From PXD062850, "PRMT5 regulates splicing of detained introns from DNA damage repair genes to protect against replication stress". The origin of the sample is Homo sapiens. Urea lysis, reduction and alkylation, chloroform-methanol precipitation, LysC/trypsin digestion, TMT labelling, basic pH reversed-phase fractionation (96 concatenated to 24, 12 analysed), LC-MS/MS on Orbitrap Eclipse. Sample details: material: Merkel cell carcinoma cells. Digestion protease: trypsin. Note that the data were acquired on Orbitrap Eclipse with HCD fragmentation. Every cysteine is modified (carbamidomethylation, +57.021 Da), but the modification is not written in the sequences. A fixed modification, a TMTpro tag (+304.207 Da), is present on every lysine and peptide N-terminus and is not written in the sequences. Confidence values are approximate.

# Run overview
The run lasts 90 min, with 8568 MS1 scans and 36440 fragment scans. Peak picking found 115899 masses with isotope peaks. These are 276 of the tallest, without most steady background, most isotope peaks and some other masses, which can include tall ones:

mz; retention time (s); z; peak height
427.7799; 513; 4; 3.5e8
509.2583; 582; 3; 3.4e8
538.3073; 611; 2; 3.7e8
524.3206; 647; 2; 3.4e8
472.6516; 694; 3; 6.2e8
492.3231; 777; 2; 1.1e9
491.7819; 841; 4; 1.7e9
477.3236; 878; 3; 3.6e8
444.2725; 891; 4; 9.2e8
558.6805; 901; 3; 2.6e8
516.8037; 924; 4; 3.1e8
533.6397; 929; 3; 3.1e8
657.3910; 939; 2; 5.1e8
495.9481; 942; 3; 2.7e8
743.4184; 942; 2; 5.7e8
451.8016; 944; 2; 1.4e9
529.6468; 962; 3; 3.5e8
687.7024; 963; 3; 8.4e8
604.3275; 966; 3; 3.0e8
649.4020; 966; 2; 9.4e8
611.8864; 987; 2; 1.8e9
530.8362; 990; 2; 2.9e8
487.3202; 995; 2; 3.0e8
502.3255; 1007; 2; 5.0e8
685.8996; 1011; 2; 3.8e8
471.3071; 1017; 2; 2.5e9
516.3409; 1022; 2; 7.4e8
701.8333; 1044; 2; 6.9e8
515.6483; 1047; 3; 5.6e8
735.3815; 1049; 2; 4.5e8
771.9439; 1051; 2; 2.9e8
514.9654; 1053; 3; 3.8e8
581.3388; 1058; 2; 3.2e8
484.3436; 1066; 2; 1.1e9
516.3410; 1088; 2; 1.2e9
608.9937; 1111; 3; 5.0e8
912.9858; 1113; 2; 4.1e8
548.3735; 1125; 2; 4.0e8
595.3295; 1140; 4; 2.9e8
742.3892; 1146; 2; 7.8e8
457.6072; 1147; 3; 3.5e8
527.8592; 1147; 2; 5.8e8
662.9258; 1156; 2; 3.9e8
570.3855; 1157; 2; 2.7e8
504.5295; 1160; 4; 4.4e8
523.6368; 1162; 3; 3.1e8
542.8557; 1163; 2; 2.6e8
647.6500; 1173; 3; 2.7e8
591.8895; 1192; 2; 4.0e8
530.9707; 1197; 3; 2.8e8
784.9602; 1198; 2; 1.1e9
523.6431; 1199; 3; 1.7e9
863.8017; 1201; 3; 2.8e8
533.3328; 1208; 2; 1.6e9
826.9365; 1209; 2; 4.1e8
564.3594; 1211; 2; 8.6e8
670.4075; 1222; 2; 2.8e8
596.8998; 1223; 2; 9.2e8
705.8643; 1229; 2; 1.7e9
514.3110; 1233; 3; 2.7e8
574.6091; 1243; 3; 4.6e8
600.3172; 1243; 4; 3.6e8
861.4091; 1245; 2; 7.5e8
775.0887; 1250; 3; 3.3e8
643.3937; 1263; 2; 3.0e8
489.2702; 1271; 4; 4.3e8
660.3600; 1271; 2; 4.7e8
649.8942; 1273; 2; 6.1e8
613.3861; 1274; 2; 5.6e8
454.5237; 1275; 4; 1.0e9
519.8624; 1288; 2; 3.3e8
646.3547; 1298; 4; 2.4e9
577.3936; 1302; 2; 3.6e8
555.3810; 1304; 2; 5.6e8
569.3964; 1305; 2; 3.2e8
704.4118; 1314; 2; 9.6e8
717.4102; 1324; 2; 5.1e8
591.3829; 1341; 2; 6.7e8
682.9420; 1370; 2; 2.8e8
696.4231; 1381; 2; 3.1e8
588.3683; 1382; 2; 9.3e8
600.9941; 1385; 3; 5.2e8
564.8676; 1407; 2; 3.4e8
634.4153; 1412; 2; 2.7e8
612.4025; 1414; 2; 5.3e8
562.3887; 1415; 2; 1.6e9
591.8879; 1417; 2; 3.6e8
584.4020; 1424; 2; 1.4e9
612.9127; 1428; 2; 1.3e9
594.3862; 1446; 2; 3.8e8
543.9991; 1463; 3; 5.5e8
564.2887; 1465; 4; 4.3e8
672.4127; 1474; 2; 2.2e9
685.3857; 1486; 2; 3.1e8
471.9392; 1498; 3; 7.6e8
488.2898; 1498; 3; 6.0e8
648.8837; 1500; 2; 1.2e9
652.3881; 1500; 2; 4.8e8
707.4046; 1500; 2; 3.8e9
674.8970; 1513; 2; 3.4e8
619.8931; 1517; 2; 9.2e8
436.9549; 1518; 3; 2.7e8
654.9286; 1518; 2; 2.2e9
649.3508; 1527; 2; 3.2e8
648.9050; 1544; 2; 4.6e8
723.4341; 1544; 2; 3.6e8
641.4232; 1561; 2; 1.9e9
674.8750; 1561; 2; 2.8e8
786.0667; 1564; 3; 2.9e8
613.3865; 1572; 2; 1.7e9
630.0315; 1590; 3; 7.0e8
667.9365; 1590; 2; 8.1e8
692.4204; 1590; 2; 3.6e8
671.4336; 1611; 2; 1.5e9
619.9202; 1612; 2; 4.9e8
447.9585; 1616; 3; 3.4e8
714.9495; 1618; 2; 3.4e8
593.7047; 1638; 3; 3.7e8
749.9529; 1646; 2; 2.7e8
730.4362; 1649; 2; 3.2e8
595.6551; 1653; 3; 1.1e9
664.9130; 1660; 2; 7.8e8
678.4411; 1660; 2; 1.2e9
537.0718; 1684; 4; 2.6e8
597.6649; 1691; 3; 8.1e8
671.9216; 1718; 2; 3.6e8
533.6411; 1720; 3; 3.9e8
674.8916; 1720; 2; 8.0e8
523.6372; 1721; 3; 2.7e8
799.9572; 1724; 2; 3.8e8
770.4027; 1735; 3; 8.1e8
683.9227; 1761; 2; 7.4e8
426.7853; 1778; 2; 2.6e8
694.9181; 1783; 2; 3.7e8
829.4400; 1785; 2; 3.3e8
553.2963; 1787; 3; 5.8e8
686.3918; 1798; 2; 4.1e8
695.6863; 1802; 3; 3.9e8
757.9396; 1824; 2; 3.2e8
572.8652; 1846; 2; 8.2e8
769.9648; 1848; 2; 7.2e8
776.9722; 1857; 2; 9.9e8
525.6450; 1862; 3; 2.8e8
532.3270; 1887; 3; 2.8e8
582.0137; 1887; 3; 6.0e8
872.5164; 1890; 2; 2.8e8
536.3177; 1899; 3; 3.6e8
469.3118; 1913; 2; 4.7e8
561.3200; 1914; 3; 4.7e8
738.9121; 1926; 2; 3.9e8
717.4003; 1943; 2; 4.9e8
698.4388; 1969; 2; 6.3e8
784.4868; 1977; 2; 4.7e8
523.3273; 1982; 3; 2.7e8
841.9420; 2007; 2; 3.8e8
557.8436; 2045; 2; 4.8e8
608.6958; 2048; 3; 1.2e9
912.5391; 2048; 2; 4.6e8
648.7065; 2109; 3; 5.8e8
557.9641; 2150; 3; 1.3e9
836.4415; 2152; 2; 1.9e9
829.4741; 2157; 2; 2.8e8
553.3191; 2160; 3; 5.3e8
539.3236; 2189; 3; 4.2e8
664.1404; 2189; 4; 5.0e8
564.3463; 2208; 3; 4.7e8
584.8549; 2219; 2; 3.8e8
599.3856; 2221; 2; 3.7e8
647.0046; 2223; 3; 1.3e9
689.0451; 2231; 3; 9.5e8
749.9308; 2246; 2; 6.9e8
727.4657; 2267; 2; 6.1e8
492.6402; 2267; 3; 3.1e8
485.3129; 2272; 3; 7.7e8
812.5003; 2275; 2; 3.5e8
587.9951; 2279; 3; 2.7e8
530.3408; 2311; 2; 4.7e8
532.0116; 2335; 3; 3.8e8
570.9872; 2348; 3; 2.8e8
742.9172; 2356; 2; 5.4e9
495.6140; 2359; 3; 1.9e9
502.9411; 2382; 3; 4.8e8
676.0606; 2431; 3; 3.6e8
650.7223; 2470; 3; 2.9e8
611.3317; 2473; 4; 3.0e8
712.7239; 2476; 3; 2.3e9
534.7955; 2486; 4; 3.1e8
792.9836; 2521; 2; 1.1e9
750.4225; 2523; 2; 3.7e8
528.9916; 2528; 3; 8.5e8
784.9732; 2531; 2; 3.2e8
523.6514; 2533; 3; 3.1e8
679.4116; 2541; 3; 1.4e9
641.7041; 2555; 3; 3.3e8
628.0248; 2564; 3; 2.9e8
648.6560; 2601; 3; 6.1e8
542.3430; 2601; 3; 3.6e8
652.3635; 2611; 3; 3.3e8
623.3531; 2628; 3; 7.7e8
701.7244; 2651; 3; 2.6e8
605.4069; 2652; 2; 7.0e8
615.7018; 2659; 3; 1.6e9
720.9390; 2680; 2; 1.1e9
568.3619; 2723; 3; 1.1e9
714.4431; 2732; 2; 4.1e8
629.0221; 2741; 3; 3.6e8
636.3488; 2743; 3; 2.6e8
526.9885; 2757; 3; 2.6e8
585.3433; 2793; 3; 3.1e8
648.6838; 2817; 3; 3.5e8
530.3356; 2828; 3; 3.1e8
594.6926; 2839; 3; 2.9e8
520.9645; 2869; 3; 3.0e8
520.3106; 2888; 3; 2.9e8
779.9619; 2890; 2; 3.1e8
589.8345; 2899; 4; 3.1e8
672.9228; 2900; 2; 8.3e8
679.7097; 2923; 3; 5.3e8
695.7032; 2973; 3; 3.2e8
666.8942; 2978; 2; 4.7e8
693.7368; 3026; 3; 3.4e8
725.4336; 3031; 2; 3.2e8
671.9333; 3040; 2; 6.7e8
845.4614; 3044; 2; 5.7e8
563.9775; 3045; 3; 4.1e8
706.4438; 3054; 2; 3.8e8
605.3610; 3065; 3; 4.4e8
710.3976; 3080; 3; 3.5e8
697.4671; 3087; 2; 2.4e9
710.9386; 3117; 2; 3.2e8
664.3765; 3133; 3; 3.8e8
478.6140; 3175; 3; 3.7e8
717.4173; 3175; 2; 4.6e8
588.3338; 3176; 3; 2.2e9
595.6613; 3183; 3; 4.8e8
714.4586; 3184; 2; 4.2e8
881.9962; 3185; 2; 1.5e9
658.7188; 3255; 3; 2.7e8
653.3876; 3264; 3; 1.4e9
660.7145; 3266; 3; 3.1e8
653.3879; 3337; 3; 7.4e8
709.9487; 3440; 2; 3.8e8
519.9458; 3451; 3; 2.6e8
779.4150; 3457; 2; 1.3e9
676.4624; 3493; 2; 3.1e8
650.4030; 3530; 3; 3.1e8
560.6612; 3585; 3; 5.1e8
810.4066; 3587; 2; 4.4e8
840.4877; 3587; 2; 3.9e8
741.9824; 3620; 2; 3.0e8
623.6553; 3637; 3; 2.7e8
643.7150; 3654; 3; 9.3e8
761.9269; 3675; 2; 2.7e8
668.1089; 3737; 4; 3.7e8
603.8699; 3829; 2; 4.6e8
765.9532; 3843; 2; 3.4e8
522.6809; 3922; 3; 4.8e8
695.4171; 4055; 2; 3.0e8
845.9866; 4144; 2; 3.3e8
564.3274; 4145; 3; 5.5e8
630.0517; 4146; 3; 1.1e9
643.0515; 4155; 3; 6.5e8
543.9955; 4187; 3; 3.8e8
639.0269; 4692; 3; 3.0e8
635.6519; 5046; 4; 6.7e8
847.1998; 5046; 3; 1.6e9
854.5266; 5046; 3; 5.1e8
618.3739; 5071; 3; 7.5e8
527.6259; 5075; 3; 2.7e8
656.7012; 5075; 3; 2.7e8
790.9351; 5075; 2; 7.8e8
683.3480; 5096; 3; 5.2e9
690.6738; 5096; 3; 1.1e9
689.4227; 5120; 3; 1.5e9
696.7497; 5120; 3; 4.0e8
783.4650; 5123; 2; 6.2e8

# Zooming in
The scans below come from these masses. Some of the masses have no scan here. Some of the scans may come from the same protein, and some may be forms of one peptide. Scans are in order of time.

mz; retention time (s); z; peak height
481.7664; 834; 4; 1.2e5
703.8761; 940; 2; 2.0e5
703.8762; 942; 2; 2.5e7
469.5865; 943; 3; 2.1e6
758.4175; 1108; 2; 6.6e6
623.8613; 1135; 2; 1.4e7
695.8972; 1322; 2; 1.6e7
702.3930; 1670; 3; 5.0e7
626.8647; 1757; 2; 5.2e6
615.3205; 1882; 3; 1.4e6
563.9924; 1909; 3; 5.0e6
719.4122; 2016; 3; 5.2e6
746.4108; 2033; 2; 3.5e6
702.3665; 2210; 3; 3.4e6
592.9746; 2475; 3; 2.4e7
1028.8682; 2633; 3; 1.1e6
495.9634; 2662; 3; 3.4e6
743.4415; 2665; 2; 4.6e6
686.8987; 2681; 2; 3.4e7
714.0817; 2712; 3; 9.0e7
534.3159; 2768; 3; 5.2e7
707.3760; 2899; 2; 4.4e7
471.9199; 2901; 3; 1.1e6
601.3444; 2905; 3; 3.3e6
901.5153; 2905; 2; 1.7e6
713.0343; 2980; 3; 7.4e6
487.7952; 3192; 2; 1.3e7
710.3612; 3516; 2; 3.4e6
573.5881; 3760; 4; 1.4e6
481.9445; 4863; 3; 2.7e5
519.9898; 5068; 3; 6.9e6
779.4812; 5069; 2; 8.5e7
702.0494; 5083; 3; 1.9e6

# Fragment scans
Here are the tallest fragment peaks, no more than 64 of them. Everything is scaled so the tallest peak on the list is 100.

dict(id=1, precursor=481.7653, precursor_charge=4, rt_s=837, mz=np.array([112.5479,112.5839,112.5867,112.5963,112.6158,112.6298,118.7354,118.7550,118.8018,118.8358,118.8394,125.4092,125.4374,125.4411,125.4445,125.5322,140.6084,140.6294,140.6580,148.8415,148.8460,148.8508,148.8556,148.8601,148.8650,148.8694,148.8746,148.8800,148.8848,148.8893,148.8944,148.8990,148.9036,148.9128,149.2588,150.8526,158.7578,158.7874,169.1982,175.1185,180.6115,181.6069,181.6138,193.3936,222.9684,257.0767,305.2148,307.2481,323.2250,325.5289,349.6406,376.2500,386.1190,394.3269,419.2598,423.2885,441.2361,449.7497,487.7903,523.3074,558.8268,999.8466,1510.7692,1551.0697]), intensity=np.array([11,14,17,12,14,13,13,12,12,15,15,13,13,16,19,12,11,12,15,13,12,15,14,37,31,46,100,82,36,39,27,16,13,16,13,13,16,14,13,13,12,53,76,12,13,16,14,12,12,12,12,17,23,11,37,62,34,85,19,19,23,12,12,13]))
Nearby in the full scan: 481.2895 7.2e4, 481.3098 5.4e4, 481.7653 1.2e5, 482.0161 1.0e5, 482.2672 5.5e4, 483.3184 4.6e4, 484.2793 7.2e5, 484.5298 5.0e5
Marked peaks: none made
Peptide matches: no confident match

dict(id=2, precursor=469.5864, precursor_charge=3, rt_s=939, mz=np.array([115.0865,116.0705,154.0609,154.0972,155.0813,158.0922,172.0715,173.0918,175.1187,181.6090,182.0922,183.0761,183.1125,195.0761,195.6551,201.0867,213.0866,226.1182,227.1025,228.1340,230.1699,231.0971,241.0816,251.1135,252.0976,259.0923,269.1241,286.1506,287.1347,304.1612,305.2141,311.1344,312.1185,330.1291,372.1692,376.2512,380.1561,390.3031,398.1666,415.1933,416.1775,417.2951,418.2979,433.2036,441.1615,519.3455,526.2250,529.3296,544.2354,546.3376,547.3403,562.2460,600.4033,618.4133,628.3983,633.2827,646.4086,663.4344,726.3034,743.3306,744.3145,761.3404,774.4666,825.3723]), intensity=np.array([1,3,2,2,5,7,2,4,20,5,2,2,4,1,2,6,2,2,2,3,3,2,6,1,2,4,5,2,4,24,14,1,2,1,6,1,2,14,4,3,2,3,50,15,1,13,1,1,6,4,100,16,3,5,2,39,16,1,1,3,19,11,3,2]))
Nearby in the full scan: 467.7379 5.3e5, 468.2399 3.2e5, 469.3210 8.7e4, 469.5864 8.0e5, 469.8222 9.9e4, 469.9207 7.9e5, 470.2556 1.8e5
Marked peaks:
175.12: y1
304.16: y2
433.20: y3
562.25: y4
633.28: y5
761.34: y6
418.30: b1
547.34: b2
646.41: b3
774.47: b4
158.09: y1-NH3
286.15: y2-H2O
287.13: y2-NH3
415.19: y3-H2O
416.18: y3-NH3
544.24: y4-H2O
743.33: y6-H2O
744.31: y6-NH3
372.17: y6-H2O²⁺
529.33: b2-H2O
628.40: b3-H2O
390.30: a1
519.35: a2
618.41: a3
173.09: int AE-CO
183.08: int AE-H2O
201.09: int AE
228.13: int VQ
231.10: int EE-CO
241.08: int EE-H2O
259.09: int EE
312.12: int AEE-H2O
330.13: int AEE
305.21: whole tag
Peptide matches:
1) LEVQAEEER - almost certain

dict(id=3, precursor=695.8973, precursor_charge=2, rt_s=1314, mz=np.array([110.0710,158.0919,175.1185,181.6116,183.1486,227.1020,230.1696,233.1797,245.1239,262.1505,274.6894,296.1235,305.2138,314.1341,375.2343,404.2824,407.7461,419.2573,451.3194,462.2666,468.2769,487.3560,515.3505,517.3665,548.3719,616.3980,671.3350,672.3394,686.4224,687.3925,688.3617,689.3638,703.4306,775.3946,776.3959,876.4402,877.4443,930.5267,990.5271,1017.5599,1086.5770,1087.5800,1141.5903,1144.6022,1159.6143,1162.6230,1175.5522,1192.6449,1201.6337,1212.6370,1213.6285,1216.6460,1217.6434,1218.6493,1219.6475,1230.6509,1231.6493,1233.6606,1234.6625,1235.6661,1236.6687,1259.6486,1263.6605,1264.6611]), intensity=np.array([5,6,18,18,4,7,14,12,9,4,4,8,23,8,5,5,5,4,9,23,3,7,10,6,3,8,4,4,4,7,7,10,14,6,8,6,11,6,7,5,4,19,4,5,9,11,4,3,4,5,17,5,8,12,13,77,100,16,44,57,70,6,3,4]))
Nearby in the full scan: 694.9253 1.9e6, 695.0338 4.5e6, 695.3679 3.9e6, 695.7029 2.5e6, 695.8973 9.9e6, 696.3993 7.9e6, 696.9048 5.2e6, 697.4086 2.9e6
Marked peaks:
175.12: y1
262.15: y2
375.23: y3
462.27: y4
688.36: y6
775.39: y7
876.44: y8
515.35: b2
616.40: b3
703.43: b4
158.09: y1-NH3
245.12: y2-NH3
671.34: y6-NH3
487.36: a2
305.21: whole tag
Peptide matches:
1) PLTSPESLSR - almost certain

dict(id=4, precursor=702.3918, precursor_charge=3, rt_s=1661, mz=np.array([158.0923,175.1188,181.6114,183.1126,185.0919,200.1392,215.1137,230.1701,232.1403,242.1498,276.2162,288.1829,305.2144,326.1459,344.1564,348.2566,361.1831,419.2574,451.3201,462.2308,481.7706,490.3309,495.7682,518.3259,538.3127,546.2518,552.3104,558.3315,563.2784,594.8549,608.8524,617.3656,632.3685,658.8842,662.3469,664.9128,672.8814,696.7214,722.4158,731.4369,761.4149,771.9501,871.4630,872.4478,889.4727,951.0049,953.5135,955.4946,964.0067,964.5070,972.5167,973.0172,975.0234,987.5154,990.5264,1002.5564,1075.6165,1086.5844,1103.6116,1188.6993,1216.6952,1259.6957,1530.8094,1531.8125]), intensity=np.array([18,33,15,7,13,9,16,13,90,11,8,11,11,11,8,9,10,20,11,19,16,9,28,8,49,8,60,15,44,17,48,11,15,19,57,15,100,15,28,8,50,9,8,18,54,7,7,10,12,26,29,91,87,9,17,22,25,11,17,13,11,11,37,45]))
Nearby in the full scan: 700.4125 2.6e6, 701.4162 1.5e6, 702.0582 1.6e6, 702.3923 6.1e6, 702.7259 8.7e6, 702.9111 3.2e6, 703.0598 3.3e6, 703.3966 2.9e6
Marked peaks:
175.12: y1
232.14: y2
361.18: y3
462.23: y4
563.28: y5
662.35: y6
761.41: y7
889.47: y8
1002.56: y9
1259.70: y12
1530.81: y15
419.26: b1
288.18: b2²⁺
990.53: b7
495.77: b7²⁺
1103.61: b8
552.31: b8²⁺
1216.70: b9
608.85: b9²⁺
672.88: b10²⁺
722.42: b11²⁺
771.95: b12²⁺
158.09: y1-NH3
215.11: y2-NH3
344.16: y3-NH3
546.25: y5-NH3
871.46: y8-H2O
872.45: y8-NH3
972.52: b7-H2O
1086.58: b8-NH3
1075.62: a8
1188.70: a9
696.72: precursor-NH3³⁺
185.09: int PS
242.15: int IQ
305.21: whole tag
1531.81: y15 13C
Peptide matches:
1) NRPSSGSLIQVVTTEGR - almost certain

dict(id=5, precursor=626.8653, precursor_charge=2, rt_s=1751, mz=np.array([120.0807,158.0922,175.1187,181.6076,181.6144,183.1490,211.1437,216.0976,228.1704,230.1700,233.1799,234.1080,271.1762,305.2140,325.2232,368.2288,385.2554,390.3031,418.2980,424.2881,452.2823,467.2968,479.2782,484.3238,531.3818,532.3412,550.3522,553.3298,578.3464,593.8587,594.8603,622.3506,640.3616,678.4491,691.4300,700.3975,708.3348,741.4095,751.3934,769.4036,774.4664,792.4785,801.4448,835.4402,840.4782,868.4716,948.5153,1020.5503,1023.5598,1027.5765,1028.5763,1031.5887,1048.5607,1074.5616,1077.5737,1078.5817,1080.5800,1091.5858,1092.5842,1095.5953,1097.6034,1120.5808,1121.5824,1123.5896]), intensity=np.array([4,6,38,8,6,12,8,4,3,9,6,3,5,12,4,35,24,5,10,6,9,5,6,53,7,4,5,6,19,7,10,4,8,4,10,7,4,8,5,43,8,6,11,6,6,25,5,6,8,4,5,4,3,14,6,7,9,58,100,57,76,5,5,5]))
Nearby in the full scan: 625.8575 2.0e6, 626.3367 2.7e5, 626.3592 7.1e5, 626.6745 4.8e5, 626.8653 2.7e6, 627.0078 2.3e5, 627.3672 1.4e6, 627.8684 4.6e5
Marked peaks:
175.12: y1
385.26: y3
484.32: y4
700.40: y6
801.44: y7
452.28: b1
553.33: b2
640.36: b3
769.40: b4
868.47: b5
158.09: y1-NH3
271.18: y2-NH3
368.23: y3-NH3
467.30: y4-NH3
622.35: b3-H2O
751.39: b4-H2O
424.29: a1
741.41: a4
840.48: a5
120.08: immonium F
305.21: whole tag
Peptide matches:
1) FTSEVPIR - almost certain

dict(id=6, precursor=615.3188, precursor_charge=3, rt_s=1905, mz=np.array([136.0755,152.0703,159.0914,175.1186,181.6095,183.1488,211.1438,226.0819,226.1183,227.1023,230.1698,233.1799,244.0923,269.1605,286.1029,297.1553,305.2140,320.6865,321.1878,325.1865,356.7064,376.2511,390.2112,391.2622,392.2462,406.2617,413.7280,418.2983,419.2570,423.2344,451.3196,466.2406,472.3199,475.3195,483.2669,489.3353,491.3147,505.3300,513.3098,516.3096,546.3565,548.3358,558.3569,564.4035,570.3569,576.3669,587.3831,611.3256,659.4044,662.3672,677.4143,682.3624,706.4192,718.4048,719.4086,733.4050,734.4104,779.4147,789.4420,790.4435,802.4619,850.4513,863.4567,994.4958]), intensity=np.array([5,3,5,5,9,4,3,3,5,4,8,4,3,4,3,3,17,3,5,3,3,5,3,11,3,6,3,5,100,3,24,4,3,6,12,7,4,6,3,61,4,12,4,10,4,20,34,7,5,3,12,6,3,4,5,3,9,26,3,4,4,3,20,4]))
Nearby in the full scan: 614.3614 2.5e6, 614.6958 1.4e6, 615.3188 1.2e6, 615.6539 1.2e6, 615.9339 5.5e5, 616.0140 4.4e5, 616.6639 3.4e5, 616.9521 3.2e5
Marked peaks:
175.12: y1
483.27: y5
611.33: y7
682.36: y8
779.41: y9
390.21: y9²⁺
850.45: y10
392.25: b1
491.31: b2
548.34: b3
734.41: b4
863.46: b5
994.50: b6
466.24: y5-NH3
706.42: a4
226.12: int PAG
297.16: int APAG
159.09: immonium W
305.21: whole tag
Peptide matches:
1) SVGWEMAPAGAPGPGR - almost certain

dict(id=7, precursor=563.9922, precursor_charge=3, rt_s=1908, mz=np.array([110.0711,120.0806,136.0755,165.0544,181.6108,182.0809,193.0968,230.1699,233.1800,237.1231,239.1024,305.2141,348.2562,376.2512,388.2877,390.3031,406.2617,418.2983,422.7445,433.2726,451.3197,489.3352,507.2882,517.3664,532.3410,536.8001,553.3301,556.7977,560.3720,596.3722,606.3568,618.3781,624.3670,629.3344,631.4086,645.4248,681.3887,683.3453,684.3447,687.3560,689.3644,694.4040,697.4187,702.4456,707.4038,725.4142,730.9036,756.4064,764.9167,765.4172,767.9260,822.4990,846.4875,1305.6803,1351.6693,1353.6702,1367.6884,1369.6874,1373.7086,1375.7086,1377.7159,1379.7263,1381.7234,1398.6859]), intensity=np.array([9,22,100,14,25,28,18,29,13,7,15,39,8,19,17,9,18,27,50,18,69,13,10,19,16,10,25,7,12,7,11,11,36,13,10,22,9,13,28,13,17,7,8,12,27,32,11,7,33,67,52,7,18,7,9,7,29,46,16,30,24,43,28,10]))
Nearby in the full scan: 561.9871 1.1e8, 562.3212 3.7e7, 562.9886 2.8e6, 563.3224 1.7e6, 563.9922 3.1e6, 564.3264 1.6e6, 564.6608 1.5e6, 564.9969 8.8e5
Marked peaks:
451.32: y1
822.50: y5
536.80: y7²⁺
376.25: b1
489.34: b2
618.38: b3
348.26: a1
305.21: whole tag
Peptide matches:
1) ALELDGQSVK + a sodium ion in place of a proton (+21.982 Da) (site open) - about even

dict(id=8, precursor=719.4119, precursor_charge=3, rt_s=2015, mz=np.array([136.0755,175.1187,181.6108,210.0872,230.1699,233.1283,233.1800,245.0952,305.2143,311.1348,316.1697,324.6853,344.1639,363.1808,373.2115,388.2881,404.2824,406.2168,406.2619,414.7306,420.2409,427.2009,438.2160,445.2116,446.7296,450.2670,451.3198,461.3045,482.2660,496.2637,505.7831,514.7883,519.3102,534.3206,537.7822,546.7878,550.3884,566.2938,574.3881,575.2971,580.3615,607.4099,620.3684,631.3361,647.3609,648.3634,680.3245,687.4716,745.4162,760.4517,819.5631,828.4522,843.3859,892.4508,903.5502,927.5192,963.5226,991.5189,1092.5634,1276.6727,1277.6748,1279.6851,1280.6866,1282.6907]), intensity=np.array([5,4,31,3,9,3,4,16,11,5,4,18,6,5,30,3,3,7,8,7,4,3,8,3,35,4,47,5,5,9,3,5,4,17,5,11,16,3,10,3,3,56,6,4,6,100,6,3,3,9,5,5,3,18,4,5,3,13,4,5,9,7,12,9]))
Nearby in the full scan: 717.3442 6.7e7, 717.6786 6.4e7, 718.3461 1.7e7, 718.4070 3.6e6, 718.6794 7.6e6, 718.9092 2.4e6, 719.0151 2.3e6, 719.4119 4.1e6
Marked peaks:
451.32: y1
550.39: y2
607.41: y3
819.56: y5
406.26: b1
534.32: b2
648.36: b3
745.42: b4
892.45: b5
991.52: b6
1092.56: b7
631.34: b3-NH3
828.45: b5-CH4SO
927.52: b6-CH4SO
620.37: a3
963.52: a6
245.10: int PM[Oxidation]
344.16: int PM[Oxidation]V
445.21: int PM[Oxidation]VT
305.21: whole tag
Peptide matches:
1) TQNPM[Oxidation]VTGTSVLGVK - almost certain

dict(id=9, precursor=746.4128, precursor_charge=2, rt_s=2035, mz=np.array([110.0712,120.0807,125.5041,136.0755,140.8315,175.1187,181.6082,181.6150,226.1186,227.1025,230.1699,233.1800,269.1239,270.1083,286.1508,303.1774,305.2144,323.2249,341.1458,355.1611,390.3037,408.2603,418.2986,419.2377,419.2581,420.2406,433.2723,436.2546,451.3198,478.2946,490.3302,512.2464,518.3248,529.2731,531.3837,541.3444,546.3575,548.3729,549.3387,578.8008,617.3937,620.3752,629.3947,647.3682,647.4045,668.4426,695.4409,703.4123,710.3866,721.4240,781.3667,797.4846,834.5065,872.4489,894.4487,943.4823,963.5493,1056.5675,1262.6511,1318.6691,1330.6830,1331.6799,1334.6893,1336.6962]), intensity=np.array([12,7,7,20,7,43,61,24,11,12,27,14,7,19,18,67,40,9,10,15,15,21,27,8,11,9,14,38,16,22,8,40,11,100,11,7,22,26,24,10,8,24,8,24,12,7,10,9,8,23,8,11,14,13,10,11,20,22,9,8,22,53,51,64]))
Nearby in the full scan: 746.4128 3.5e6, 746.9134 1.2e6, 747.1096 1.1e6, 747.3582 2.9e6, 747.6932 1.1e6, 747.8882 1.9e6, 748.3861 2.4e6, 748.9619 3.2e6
Marked peaks:
175.12: y1
303.18: y2
529.27: y4
872.45: y7
943.48: y8
1056.57: y9
436.25: b1
549.34: b2
620.38: b3
721.42: b4
834.51: b5
963.55: b6
286.15: y2-NH3
512.25: y4-NH3
703.41: b4-H2O
408.26: a1
355.16: int PEQ
305.21: whole tag
Peptide matches:
1) MLATLEPEQR - almost certain

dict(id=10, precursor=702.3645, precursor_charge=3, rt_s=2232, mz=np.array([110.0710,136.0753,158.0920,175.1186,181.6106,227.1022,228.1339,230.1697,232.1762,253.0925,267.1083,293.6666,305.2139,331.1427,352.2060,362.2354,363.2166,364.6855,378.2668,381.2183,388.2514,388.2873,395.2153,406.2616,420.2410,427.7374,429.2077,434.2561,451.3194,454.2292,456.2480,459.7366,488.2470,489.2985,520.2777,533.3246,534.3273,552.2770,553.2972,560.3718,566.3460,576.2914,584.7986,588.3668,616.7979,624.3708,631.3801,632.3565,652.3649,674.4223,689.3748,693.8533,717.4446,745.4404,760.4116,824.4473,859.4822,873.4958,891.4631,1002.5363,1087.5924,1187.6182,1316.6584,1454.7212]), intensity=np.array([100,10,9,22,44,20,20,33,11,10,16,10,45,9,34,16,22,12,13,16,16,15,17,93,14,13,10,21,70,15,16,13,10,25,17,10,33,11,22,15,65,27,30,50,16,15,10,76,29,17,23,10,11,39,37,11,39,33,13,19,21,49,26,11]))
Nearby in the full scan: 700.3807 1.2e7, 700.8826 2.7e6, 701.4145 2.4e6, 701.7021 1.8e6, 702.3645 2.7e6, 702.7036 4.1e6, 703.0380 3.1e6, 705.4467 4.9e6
Marked peaks:
175.12: y1
576.29: y5
689.37: y6
760.41: y7
873.50: y8
1002.54: y9
1187.62: y11
1316.66: y12
553.30: b2
652.36: b3
395.22: b4²⁺
459.74: b5²⁺
488.25: b6²⁺
552.28: b7²⁺
616.80: b8²⁺
158.09: y1-NH3
489.30: b2-CH4SO
588.37: b3-CH4SO
624.37: a3
331.14: int LGC
110.07: immonium H
305.21: whole tag
Peptide matches:
1) M[Oxidation]TVHEGQELALGCLAR - almost certain

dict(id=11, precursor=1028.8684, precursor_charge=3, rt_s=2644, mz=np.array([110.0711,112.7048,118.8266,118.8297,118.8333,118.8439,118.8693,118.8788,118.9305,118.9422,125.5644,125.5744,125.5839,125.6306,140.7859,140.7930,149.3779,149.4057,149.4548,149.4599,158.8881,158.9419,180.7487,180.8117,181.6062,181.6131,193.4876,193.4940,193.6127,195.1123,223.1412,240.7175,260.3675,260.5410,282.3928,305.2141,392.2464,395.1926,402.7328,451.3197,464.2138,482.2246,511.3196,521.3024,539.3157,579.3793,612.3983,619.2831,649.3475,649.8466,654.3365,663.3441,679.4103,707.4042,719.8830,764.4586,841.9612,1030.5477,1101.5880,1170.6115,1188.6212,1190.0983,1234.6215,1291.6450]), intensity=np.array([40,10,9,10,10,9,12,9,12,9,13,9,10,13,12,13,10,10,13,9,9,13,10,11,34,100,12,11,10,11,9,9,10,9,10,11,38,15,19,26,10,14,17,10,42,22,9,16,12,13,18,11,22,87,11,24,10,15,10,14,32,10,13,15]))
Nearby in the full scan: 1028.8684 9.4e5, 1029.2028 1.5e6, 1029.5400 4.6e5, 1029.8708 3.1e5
Marked peaks:
451.32: y1
579.38: y3
764.46: y6
1234.62: y10
1291.65: y11
392.25: b1
539.32: b2
707.40: b4
1030.55: b7
1101.59: b8
1188.62: b9
663.34: b10²⁺
719.88: b11²⁺
521.30: b2-H2O
1170.61: b9-H2O
654.34: b10-H2O²⁺
511.32: a2
679.41: a4
195.11: int PP
395.19: int APPE
482.22: int PPEAS
619.28: int PPEASH
110.07: immonium H
305.21: whole tag
Peptide matches:
1) SFPAPPEASHLLGGQGPEEDGGAGAK - almost certain

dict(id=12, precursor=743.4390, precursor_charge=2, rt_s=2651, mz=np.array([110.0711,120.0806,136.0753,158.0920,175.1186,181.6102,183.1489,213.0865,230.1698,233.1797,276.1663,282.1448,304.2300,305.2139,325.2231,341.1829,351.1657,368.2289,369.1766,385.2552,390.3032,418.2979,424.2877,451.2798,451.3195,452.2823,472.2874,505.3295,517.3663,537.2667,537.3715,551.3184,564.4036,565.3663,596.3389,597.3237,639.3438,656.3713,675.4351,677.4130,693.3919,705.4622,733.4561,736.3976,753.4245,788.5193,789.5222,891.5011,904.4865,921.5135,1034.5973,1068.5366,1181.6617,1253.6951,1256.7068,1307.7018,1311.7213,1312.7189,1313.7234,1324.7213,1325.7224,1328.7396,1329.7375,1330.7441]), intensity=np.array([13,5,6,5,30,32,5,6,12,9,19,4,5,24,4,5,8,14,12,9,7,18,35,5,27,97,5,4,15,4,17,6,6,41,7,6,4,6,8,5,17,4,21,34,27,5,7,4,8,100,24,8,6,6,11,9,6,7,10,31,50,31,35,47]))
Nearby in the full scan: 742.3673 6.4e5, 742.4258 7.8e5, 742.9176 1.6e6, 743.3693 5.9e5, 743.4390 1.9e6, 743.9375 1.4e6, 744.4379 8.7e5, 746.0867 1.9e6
Marked peaks:
175.12: y1
385.26: y3
472.29: y4
656.37: y6
753.42: y7
921.51: y9
1034.60: y10
452.28: b1
565.37: b2
733.46: b4
158.09: y1-NH3
368.23: y3-NH3
639.34: y6-NH3
736.40: y7-NH3
904.49: y9-NH3
424.29: a1
537.37: a2
705.46: a4
282.14: int PPS
369.18: int PPSS
537.27: int PAPPSS
120.08: immonium F
305.21: whole tag
Peptide matches:
1) FIPAPPSSPLR - almost certain

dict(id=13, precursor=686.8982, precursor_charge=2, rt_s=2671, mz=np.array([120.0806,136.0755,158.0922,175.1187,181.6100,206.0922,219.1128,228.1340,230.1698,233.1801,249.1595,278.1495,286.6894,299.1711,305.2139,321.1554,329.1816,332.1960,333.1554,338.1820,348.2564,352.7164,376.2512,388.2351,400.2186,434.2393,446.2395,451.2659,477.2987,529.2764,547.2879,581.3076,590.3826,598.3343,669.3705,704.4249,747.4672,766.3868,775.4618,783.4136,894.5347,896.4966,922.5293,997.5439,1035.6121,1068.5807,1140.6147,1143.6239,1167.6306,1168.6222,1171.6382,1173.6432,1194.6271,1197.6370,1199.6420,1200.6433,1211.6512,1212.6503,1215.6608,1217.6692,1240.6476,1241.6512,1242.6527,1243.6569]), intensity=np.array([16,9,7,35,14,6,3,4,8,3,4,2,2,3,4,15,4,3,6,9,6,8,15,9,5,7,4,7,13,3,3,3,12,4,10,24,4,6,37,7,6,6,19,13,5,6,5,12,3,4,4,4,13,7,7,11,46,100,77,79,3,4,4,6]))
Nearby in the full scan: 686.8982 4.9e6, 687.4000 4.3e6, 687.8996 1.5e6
Marked peaks:
175.12: y1
338.18: y2
451.27: y3
598.33: y4
669.37: y5
783.41: y6
896.50: y7
997.54: y8
376.25: b1
477.30: b2
590.38: b3
704.42: b4
775.46: b5
922.53: b6
1035.61: b7
158.09: y1-NH3
321.16: y2-NH3
434.24: y3-NH3
581.31: y4-NH3
766.39: y6-NH3
348.26: a1
747.47: a5
894.53: a6
299.17: int LNA
329.18: int TLN
332.20: int AFL
333.16: int NAF
400.22: int TLNA
446.24: int LNAF
120.08: immonium F
136.08: immonium Y
305.21: whole tag
Peptide matches:
1) ATLNAFLYR - almost certain

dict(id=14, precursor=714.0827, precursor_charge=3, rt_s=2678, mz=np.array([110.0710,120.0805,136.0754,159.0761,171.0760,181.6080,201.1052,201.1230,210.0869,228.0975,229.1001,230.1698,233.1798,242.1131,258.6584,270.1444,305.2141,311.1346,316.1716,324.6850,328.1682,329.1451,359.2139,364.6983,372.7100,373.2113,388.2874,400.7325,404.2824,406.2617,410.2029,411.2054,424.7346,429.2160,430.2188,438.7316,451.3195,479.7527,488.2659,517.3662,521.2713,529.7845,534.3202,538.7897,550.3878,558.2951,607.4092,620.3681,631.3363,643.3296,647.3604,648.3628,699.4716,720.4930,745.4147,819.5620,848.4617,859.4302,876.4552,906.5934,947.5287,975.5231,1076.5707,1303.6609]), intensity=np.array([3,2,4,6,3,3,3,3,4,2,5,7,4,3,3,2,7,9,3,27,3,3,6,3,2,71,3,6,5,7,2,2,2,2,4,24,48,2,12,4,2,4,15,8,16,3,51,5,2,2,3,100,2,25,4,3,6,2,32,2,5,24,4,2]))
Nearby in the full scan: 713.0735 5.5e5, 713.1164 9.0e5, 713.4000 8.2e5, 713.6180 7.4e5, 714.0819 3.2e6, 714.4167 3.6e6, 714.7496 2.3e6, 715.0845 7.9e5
Relative to scan 8, this peptide measures about 15.99 Da lighter. Recurring here: that scan's b1, b2, b3, b4, y1, y2, y3 and y5. Shifted by that mass: that scan's b5 to 876.46, b6 to 975.52, b7 to 1076.57.
Marked peaks:
451.32: y1
550.39: y2
607.41: y3
720.49: y4
819.56: y5
906.59: y6
406.26: b1
534.32: b2
648.36: b3
745.41: b4
876.46: b5
975.52: b6
1076.57: b7
631.34: b3-NH3
859.43: b5-NH3
1303.66: b10-H2O
620.37: a3
848.46: a5
947.53: a6
159.08: int TG
201.11: int PM-CO
201.12: int VT
229.10: int PM
328.17: int PMV
429.22: int PMVT
305.21: whole tag
Peptide matches:
1) TQNPMVTGTSVLGVK - almost certain

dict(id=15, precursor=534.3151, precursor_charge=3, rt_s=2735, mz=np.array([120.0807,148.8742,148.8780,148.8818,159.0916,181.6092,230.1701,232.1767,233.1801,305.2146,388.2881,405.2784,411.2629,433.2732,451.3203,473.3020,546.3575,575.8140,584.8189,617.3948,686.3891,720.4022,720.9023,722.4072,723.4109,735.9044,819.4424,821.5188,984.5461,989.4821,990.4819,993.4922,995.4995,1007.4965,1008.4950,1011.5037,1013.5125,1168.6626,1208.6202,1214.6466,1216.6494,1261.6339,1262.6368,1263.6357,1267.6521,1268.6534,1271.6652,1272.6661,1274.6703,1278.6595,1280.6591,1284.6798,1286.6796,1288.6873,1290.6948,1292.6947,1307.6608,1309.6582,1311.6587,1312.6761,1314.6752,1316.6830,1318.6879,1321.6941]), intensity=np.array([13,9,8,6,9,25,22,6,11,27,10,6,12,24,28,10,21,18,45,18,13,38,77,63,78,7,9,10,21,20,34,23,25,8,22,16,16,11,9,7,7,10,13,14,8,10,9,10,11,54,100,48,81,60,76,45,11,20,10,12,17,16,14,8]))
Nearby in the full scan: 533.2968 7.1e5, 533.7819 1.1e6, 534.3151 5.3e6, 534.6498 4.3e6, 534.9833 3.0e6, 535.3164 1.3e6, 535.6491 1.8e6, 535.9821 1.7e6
Marked peaks: none made
Peptide matches: unassigned

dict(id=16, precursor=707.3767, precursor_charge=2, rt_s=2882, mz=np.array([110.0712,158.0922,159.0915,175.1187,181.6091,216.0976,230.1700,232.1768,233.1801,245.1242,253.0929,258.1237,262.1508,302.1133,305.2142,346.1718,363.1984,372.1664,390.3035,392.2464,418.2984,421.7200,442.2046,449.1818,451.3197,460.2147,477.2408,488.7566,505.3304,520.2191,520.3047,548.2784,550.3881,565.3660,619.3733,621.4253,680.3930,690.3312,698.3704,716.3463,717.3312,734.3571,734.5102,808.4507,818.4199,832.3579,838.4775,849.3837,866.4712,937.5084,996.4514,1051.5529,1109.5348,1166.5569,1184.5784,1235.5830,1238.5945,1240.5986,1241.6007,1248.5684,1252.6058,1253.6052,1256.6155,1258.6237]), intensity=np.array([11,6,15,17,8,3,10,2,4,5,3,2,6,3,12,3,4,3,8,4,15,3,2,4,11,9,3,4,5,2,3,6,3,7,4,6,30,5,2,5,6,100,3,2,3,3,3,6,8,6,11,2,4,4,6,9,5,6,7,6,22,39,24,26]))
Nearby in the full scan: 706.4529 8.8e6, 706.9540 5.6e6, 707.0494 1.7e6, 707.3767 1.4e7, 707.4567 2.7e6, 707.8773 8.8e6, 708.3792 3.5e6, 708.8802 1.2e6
Marked peaks:
175.12: y1
262.15: y2
363.20: y3
477.24: y4
548.28: y5
734.36: y6
849.38: y7
996.45: y8
418.30: b1
565.37: b2
680.39: b3
866.47: b4
937.51: b5
1051.55: b6
158.09: y1-NH3
245.12: y2-NH3
346.17: y3-NH3
460.21: y4-NH3
716.35: y6-H2O
717.33: y6-NH3
832.36: y7-NH3
390.30: a1
838.48: a4
698.37: precursor-H2O²⁺
216.10: int NT
258.12: int WA
302.11: int DW
372.17: int WAN
449.18: int FDW
520.22: int FDWA
159.09: immonium W
305.21: whole tag
Peptide matches:
1) LFDWANTSR - almost certain

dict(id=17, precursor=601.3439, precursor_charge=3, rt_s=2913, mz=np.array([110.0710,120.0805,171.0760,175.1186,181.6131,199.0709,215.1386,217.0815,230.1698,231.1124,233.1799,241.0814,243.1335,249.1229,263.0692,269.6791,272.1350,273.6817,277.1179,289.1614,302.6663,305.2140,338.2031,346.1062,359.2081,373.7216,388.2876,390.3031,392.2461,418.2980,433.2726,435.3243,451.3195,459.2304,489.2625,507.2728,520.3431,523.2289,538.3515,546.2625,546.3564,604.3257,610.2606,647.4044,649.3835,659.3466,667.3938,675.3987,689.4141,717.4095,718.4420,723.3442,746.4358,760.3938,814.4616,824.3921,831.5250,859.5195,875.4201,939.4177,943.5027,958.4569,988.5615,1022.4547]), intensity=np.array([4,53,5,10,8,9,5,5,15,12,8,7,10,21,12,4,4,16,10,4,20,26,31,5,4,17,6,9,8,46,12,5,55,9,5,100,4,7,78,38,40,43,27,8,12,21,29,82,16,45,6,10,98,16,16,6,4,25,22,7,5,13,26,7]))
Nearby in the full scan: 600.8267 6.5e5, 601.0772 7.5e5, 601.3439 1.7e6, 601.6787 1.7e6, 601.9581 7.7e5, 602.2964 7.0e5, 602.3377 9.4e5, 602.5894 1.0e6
Marked peaks:
451.32: y1
538.35: y2
269.68: y2²⁺
667.39: y3
814.46: y4
943.50: y5
418.30: b1
546.36: b2
675.40: b3
746.44: b4
859.52: b5
988.56: b6
520.34: y2-H2O
649.38: y3-H2O
390.30: a1
647.40: a3
718.44: a4
831.53: a5
199.07: int ES-H2O
215.14: int LE-CO
217.08: int ES
243.13: int LE
249.12: int EF-CO
277.12: int EF
120.08: immonium F
305.21: whole tag
Peptide matches:
1) LQEALEFESK - almost certain

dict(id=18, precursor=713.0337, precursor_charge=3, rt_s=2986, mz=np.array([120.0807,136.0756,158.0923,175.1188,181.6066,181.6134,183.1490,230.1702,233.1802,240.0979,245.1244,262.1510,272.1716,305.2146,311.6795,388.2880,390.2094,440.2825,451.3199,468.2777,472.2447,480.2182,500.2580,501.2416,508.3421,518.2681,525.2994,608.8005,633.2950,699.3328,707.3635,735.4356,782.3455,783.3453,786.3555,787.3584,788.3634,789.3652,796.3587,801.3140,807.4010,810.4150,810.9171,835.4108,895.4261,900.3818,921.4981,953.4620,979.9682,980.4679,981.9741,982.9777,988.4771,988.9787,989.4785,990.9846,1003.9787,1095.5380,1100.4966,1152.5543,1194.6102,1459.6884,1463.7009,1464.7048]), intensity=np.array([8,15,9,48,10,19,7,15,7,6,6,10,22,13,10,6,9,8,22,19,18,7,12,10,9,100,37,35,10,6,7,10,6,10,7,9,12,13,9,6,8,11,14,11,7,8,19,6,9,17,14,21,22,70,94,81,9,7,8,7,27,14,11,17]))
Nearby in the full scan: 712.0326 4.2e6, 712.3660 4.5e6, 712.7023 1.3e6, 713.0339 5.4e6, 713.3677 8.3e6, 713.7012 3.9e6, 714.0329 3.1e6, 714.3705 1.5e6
Marked peaks: none made
Peptide matches: none found

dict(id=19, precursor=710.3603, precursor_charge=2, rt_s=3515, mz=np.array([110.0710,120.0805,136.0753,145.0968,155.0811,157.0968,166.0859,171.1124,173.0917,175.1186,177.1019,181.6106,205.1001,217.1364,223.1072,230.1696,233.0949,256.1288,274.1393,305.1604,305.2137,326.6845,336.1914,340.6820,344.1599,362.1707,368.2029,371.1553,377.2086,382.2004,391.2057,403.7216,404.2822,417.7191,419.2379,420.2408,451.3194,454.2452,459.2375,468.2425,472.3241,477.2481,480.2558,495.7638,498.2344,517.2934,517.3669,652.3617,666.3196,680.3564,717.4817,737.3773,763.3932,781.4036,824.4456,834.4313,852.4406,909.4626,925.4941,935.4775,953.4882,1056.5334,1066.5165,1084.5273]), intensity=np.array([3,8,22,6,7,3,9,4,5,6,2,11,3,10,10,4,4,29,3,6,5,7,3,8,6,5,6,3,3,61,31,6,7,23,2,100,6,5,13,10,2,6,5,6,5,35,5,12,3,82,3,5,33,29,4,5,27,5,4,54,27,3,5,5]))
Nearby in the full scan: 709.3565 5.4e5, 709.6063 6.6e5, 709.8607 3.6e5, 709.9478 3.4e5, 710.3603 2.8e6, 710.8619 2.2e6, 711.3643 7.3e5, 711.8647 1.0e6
Marked peaks:
166.09: y1
223.11: y2
336.19: y3
420.24: b1
517.29: b2
680.36: b3
781.40: b4
852.44: b5
953.49: b6
1084.53: b7
763.39: b4-H2O
834.43: b5-H2O
935.48: b6-H2O
1066.52: b7-H2O
652.36: a3
824.45: a5
925.49: a6
1056.53: a7
145.10: int TA-CO
155.08: int TA-H2O
171.11: int IG
173.09: int TA
205.10: int TM-CO
233.09: int TM
256.13: int TAT-H2O
274.14: int TAT
344.16: int PYT-H2O
362.17: int PYT
120.08: immonium F
136.08: immonium Y
305.21: whole tag
Peptide matches:
1) DPYTATMIGF - almost certain

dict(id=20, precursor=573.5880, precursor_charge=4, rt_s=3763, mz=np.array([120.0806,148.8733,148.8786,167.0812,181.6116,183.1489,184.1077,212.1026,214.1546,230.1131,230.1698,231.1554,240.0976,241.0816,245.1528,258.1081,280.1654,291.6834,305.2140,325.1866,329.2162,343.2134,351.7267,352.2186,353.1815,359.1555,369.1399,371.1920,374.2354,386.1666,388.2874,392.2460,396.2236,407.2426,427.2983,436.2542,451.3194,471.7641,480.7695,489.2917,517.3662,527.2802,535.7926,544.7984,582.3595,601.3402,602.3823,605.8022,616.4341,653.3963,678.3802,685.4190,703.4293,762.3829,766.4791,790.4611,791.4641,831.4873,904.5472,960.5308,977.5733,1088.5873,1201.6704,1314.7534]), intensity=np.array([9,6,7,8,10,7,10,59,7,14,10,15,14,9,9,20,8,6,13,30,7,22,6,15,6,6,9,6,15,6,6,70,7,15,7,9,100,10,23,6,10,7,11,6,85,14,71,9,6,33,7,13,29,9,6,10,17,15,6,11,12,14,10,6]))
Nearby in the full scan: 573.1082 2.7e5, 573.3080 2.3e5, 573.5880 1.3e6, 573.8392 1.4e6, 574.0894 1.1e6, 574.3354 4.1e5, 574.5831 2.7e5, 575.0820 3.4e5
Marked peaks:
451.32: y1
582.36: y2
291.68: y2²⁺
653.40: y3
766.48: y4
977.57: y6
392.25: b1
602.38: b3
703.43: b4
831.49: b5
960.53: b6
1088.59: b7
1201.67: b8
1314.75: b9
685.42: b4-H2O
184.11: int PN-CO
212.10: int PN
230.11: int TQ
240.10: int QE-H2O
258.11: int QE
325.19: int IPN
353.18: int EQL-H2O
359.16: int TQE
371.19: int EQL
386.17: int QEQ
396.22: int PNLA
305.21: whole tag
Peptide matches:
1) SPLTQEQLIPNLAMK - almost certain

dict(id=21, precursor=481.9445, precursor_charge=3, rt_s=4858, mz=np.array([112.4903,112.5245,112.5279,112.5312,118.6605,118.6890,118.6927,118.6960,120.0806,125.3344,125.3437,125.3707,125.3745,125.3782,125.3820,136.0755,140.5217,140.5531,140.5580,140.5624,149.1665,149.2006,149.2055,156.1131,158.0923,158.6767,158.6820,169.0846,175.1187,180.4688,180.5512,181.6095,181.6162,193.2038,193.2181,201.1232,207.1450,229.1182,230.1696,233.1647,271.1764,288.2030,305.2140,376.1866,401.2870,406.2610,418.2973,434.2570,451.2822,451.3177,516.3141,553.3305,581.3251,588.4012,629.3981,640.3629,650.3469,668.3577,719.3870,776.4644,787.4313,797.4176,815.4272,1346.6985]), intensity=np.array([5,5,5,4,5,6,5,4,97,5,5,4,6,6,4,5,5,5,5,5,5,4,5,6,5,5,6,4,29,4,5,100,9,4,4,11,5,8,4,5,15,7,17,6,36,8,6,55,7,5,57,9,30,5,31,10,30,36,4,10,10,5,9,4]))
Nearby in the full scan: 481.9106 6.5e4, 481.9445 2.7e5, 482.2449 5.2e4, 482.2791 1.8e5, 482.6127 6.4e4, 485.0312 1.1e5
Marked peaks:
175.12: y1
288.20: y2
401.29: y3
516.31: y4
629.40: y5
776.46: y6
434.26: b1
581.33: b2
668.36: b3
815.43: b4
158.09: y1-NH3
271.18: y2-NH3
650.35: b3-H2O
797.42: b4-H2O
406.26: a1
553.33: a2
640.36: a3
787.43: a4
201.12: int LD-CO
229.12: int LD
376.19: int FLD
120.08: immonium F
305.21: whole tag
Peptide matches:
1) EFSFLDILR - almost certain

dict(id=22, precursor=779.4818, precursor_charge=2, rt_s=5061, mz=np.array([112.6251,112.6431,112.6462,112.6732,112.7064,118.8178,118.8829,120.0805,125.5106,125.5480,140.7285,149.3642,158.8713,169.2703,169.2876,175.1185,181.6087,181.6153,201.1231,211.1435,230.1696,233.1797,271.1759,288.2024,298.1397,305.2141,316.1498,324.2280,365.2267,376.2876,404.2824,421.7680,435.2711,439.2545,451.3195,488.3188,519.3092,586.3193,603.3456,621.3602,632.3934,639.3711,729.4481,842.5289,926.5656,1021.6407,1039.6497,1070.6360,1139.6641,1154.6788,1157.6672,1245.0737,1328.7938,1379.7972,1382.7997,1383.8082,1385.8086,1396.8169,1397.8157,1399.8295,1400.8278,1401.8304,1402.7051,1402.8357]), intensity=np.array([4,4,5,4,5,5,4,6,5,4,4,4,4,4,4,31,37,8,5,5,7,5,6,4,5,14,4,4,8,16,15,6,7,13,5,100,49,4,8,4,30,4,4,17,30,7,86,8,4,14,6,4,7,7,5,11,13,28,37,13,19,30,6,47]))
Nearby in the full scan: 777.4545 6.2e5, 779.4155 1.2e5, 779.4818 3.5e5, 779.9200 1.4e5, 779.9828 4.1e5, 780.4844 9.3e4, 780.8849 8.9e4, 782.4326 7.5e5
Marked peaks:
175.12: y1
288.20: y2
488.32: y4
603.35: y5
926.57: y8
1039.65: y9
1154.68: y10
404.28: b1
519.31: b2
632.39: b3
729.45: b4
842.53: b5
1070.64: b7
1157.67: b8
271.18: y2-NH3
586.32: y5-NH3
1021.64: y9-H2O
1139.66: b8-H2O
376.29: a1
201.12: int SL
211.14: int LP
298.14: int IDS-H2O
316.15: int IDS
324.23: int LPL
439.25: int DLPL
639.37: int PLIDSL
305.21: whole tag
Peptide matches:
1) VDLPLIDSLIR - almost certain

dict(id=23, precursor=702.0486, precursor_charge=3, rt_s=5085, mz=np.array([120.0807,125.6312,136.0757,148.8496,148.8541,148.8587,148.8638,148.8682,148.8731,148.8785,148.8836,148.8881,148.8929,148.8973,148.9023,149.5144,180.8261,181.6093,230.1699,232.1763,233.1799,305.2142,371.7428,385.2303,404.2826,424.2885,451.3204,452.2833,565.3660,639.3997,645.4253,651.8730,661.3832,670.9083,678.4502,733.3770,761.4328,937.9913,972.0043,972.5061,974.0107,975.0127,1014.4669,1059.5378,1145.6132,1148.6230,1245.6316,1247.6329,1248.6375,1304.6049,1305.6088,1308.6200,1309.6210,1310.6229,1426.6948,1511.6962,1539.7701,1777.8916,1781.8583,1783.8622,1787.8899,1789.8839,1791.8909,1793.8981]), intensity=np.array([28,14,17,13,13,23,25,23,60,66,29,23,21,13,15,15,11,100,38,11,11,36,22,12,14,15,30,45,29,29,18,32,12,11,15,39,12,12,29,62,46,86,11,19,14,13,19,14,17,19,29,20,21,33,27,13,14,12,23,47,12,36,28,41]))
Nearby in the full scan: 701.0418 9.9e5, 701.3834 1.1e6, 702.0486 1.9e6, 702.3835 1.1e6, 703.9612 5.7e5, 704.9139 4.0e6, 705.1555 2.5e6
Marked peaks:
451.32: y1
639.40: y3
1059.54: y6
1426.69: y9
1539.77: y10
452.28: b1
565.37: b2
678.45: b3
424.29: a1
120.08: immonium F
136.08: immonium Y
305.21: whole tag
Peptide matches:
1) FLLGYFPWDSTK plus a sodium ion in place of a proton (+21.982 Da), site not determined - highly likely

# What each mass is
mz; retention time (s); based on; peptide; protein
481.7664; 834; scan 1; unknown; -
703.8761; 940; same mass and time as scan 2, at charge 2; LEVQAEEER; PNN
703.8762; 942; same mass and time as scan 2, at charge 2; LEVQAEEER; PNN
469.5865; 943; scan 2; LEVQAEEER; PNN
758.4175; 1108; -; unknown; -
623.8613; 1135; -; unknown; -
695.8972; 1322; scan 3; PLTSPESLSR; BAG6
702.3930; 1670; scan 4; NRPSSGSLIQVVTTEGR; QDPR
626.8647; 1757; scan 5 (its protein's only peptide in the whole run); FTSEVPIR; ATG2B (rests on one peptide)
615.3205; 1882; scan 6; SVGWEMAPAGAPGPGR; IGSF8
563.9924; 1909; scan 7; ALELDGQSVK with a sodium ion in place of a proton (+21.982 Da) (unlocalised) (only a guess); STUB1, if the peptide is right
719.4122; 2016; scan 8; TQNPM[Oxidation]VTGTSVLGVK; PSMB4
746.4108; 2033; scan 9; MLATLEPEQR; ALDH18A1
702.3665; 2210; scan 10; M[Oxidation]TVHEGQELALGCLAR; IGSF8
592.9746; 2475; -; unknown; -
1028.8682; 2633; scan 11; SFPAPPEASHLLGGQGPEEDGGAGAK; DPP6
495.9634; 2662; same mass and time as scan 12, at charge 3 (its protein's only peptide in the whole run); FIPAPPSSPLR; CNOT10 (rests on one peptide)
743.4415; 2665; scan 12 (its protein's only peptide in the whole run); FIPAPPSSPLR; CNOT10 (rests on one peptide)
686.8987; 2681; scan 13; ATLNAFLYR; ATAD3A (or a close relative)
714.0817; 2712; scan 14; TQNPMVTGTSVLGVK; PSMB4
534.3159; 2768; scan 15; unknown; -
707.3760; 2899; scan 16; LFDWANTSR; ATAD3A (or a close relative)
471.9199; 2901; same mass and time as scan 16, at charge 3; LFDWANTSR; ATAD3A (or a close relative)
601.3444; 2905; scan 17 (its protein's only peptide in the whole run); LQEALEFESK; DACH2 (rests on one peptide)
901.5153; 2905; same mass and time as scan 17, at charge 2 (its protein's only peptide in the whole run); LQEALEFESK; DACH2 (rests on one peptide)
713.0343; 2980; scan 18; unknown; -
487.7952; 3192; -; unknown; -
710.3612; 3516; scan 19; DPYTATMIGF; TBC1D15
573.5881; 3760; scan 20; SPLTQEQLIPNLAMK; STUB1
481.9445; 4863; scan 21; EFSFLDILR; TBC1D15
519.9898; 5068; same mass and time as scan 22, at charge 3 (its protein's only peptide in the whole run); VDLPLIDSLIR; SAAL1 (rests on one peptide)
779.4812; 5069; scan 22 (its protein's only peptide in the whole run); VDLPLIDSLIR; SAAL1 (rests on one peptide)
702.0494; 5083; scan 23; FLLGYFPWDSTK with a sodium ion in place of a proton (+21.982 Da); the site is not settled; TBC1D15

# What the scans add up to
- Scans 6 and 10: 2 peptides of Immunoglobulin superfamily member 8 (IGSF8, Q969P0). These scans cover residues 174-189 and 342-357 of its 613 residues.
- Scans 13 and 16: 2 peptides of ATPase family AAA domain-containing protein 3A (ATAD3A, Q9NVI7). These scans cover residues 395-403 and 431-439 of its 586 residues. Each could also come from a close relative.
- Scans 19, 21 and 23: 3 peptides of TBC1 domain family member 15 (TBC1D15, Q8TC07). These scans cover residues 241-250, 358-369 and 539-547 of its 691 residues.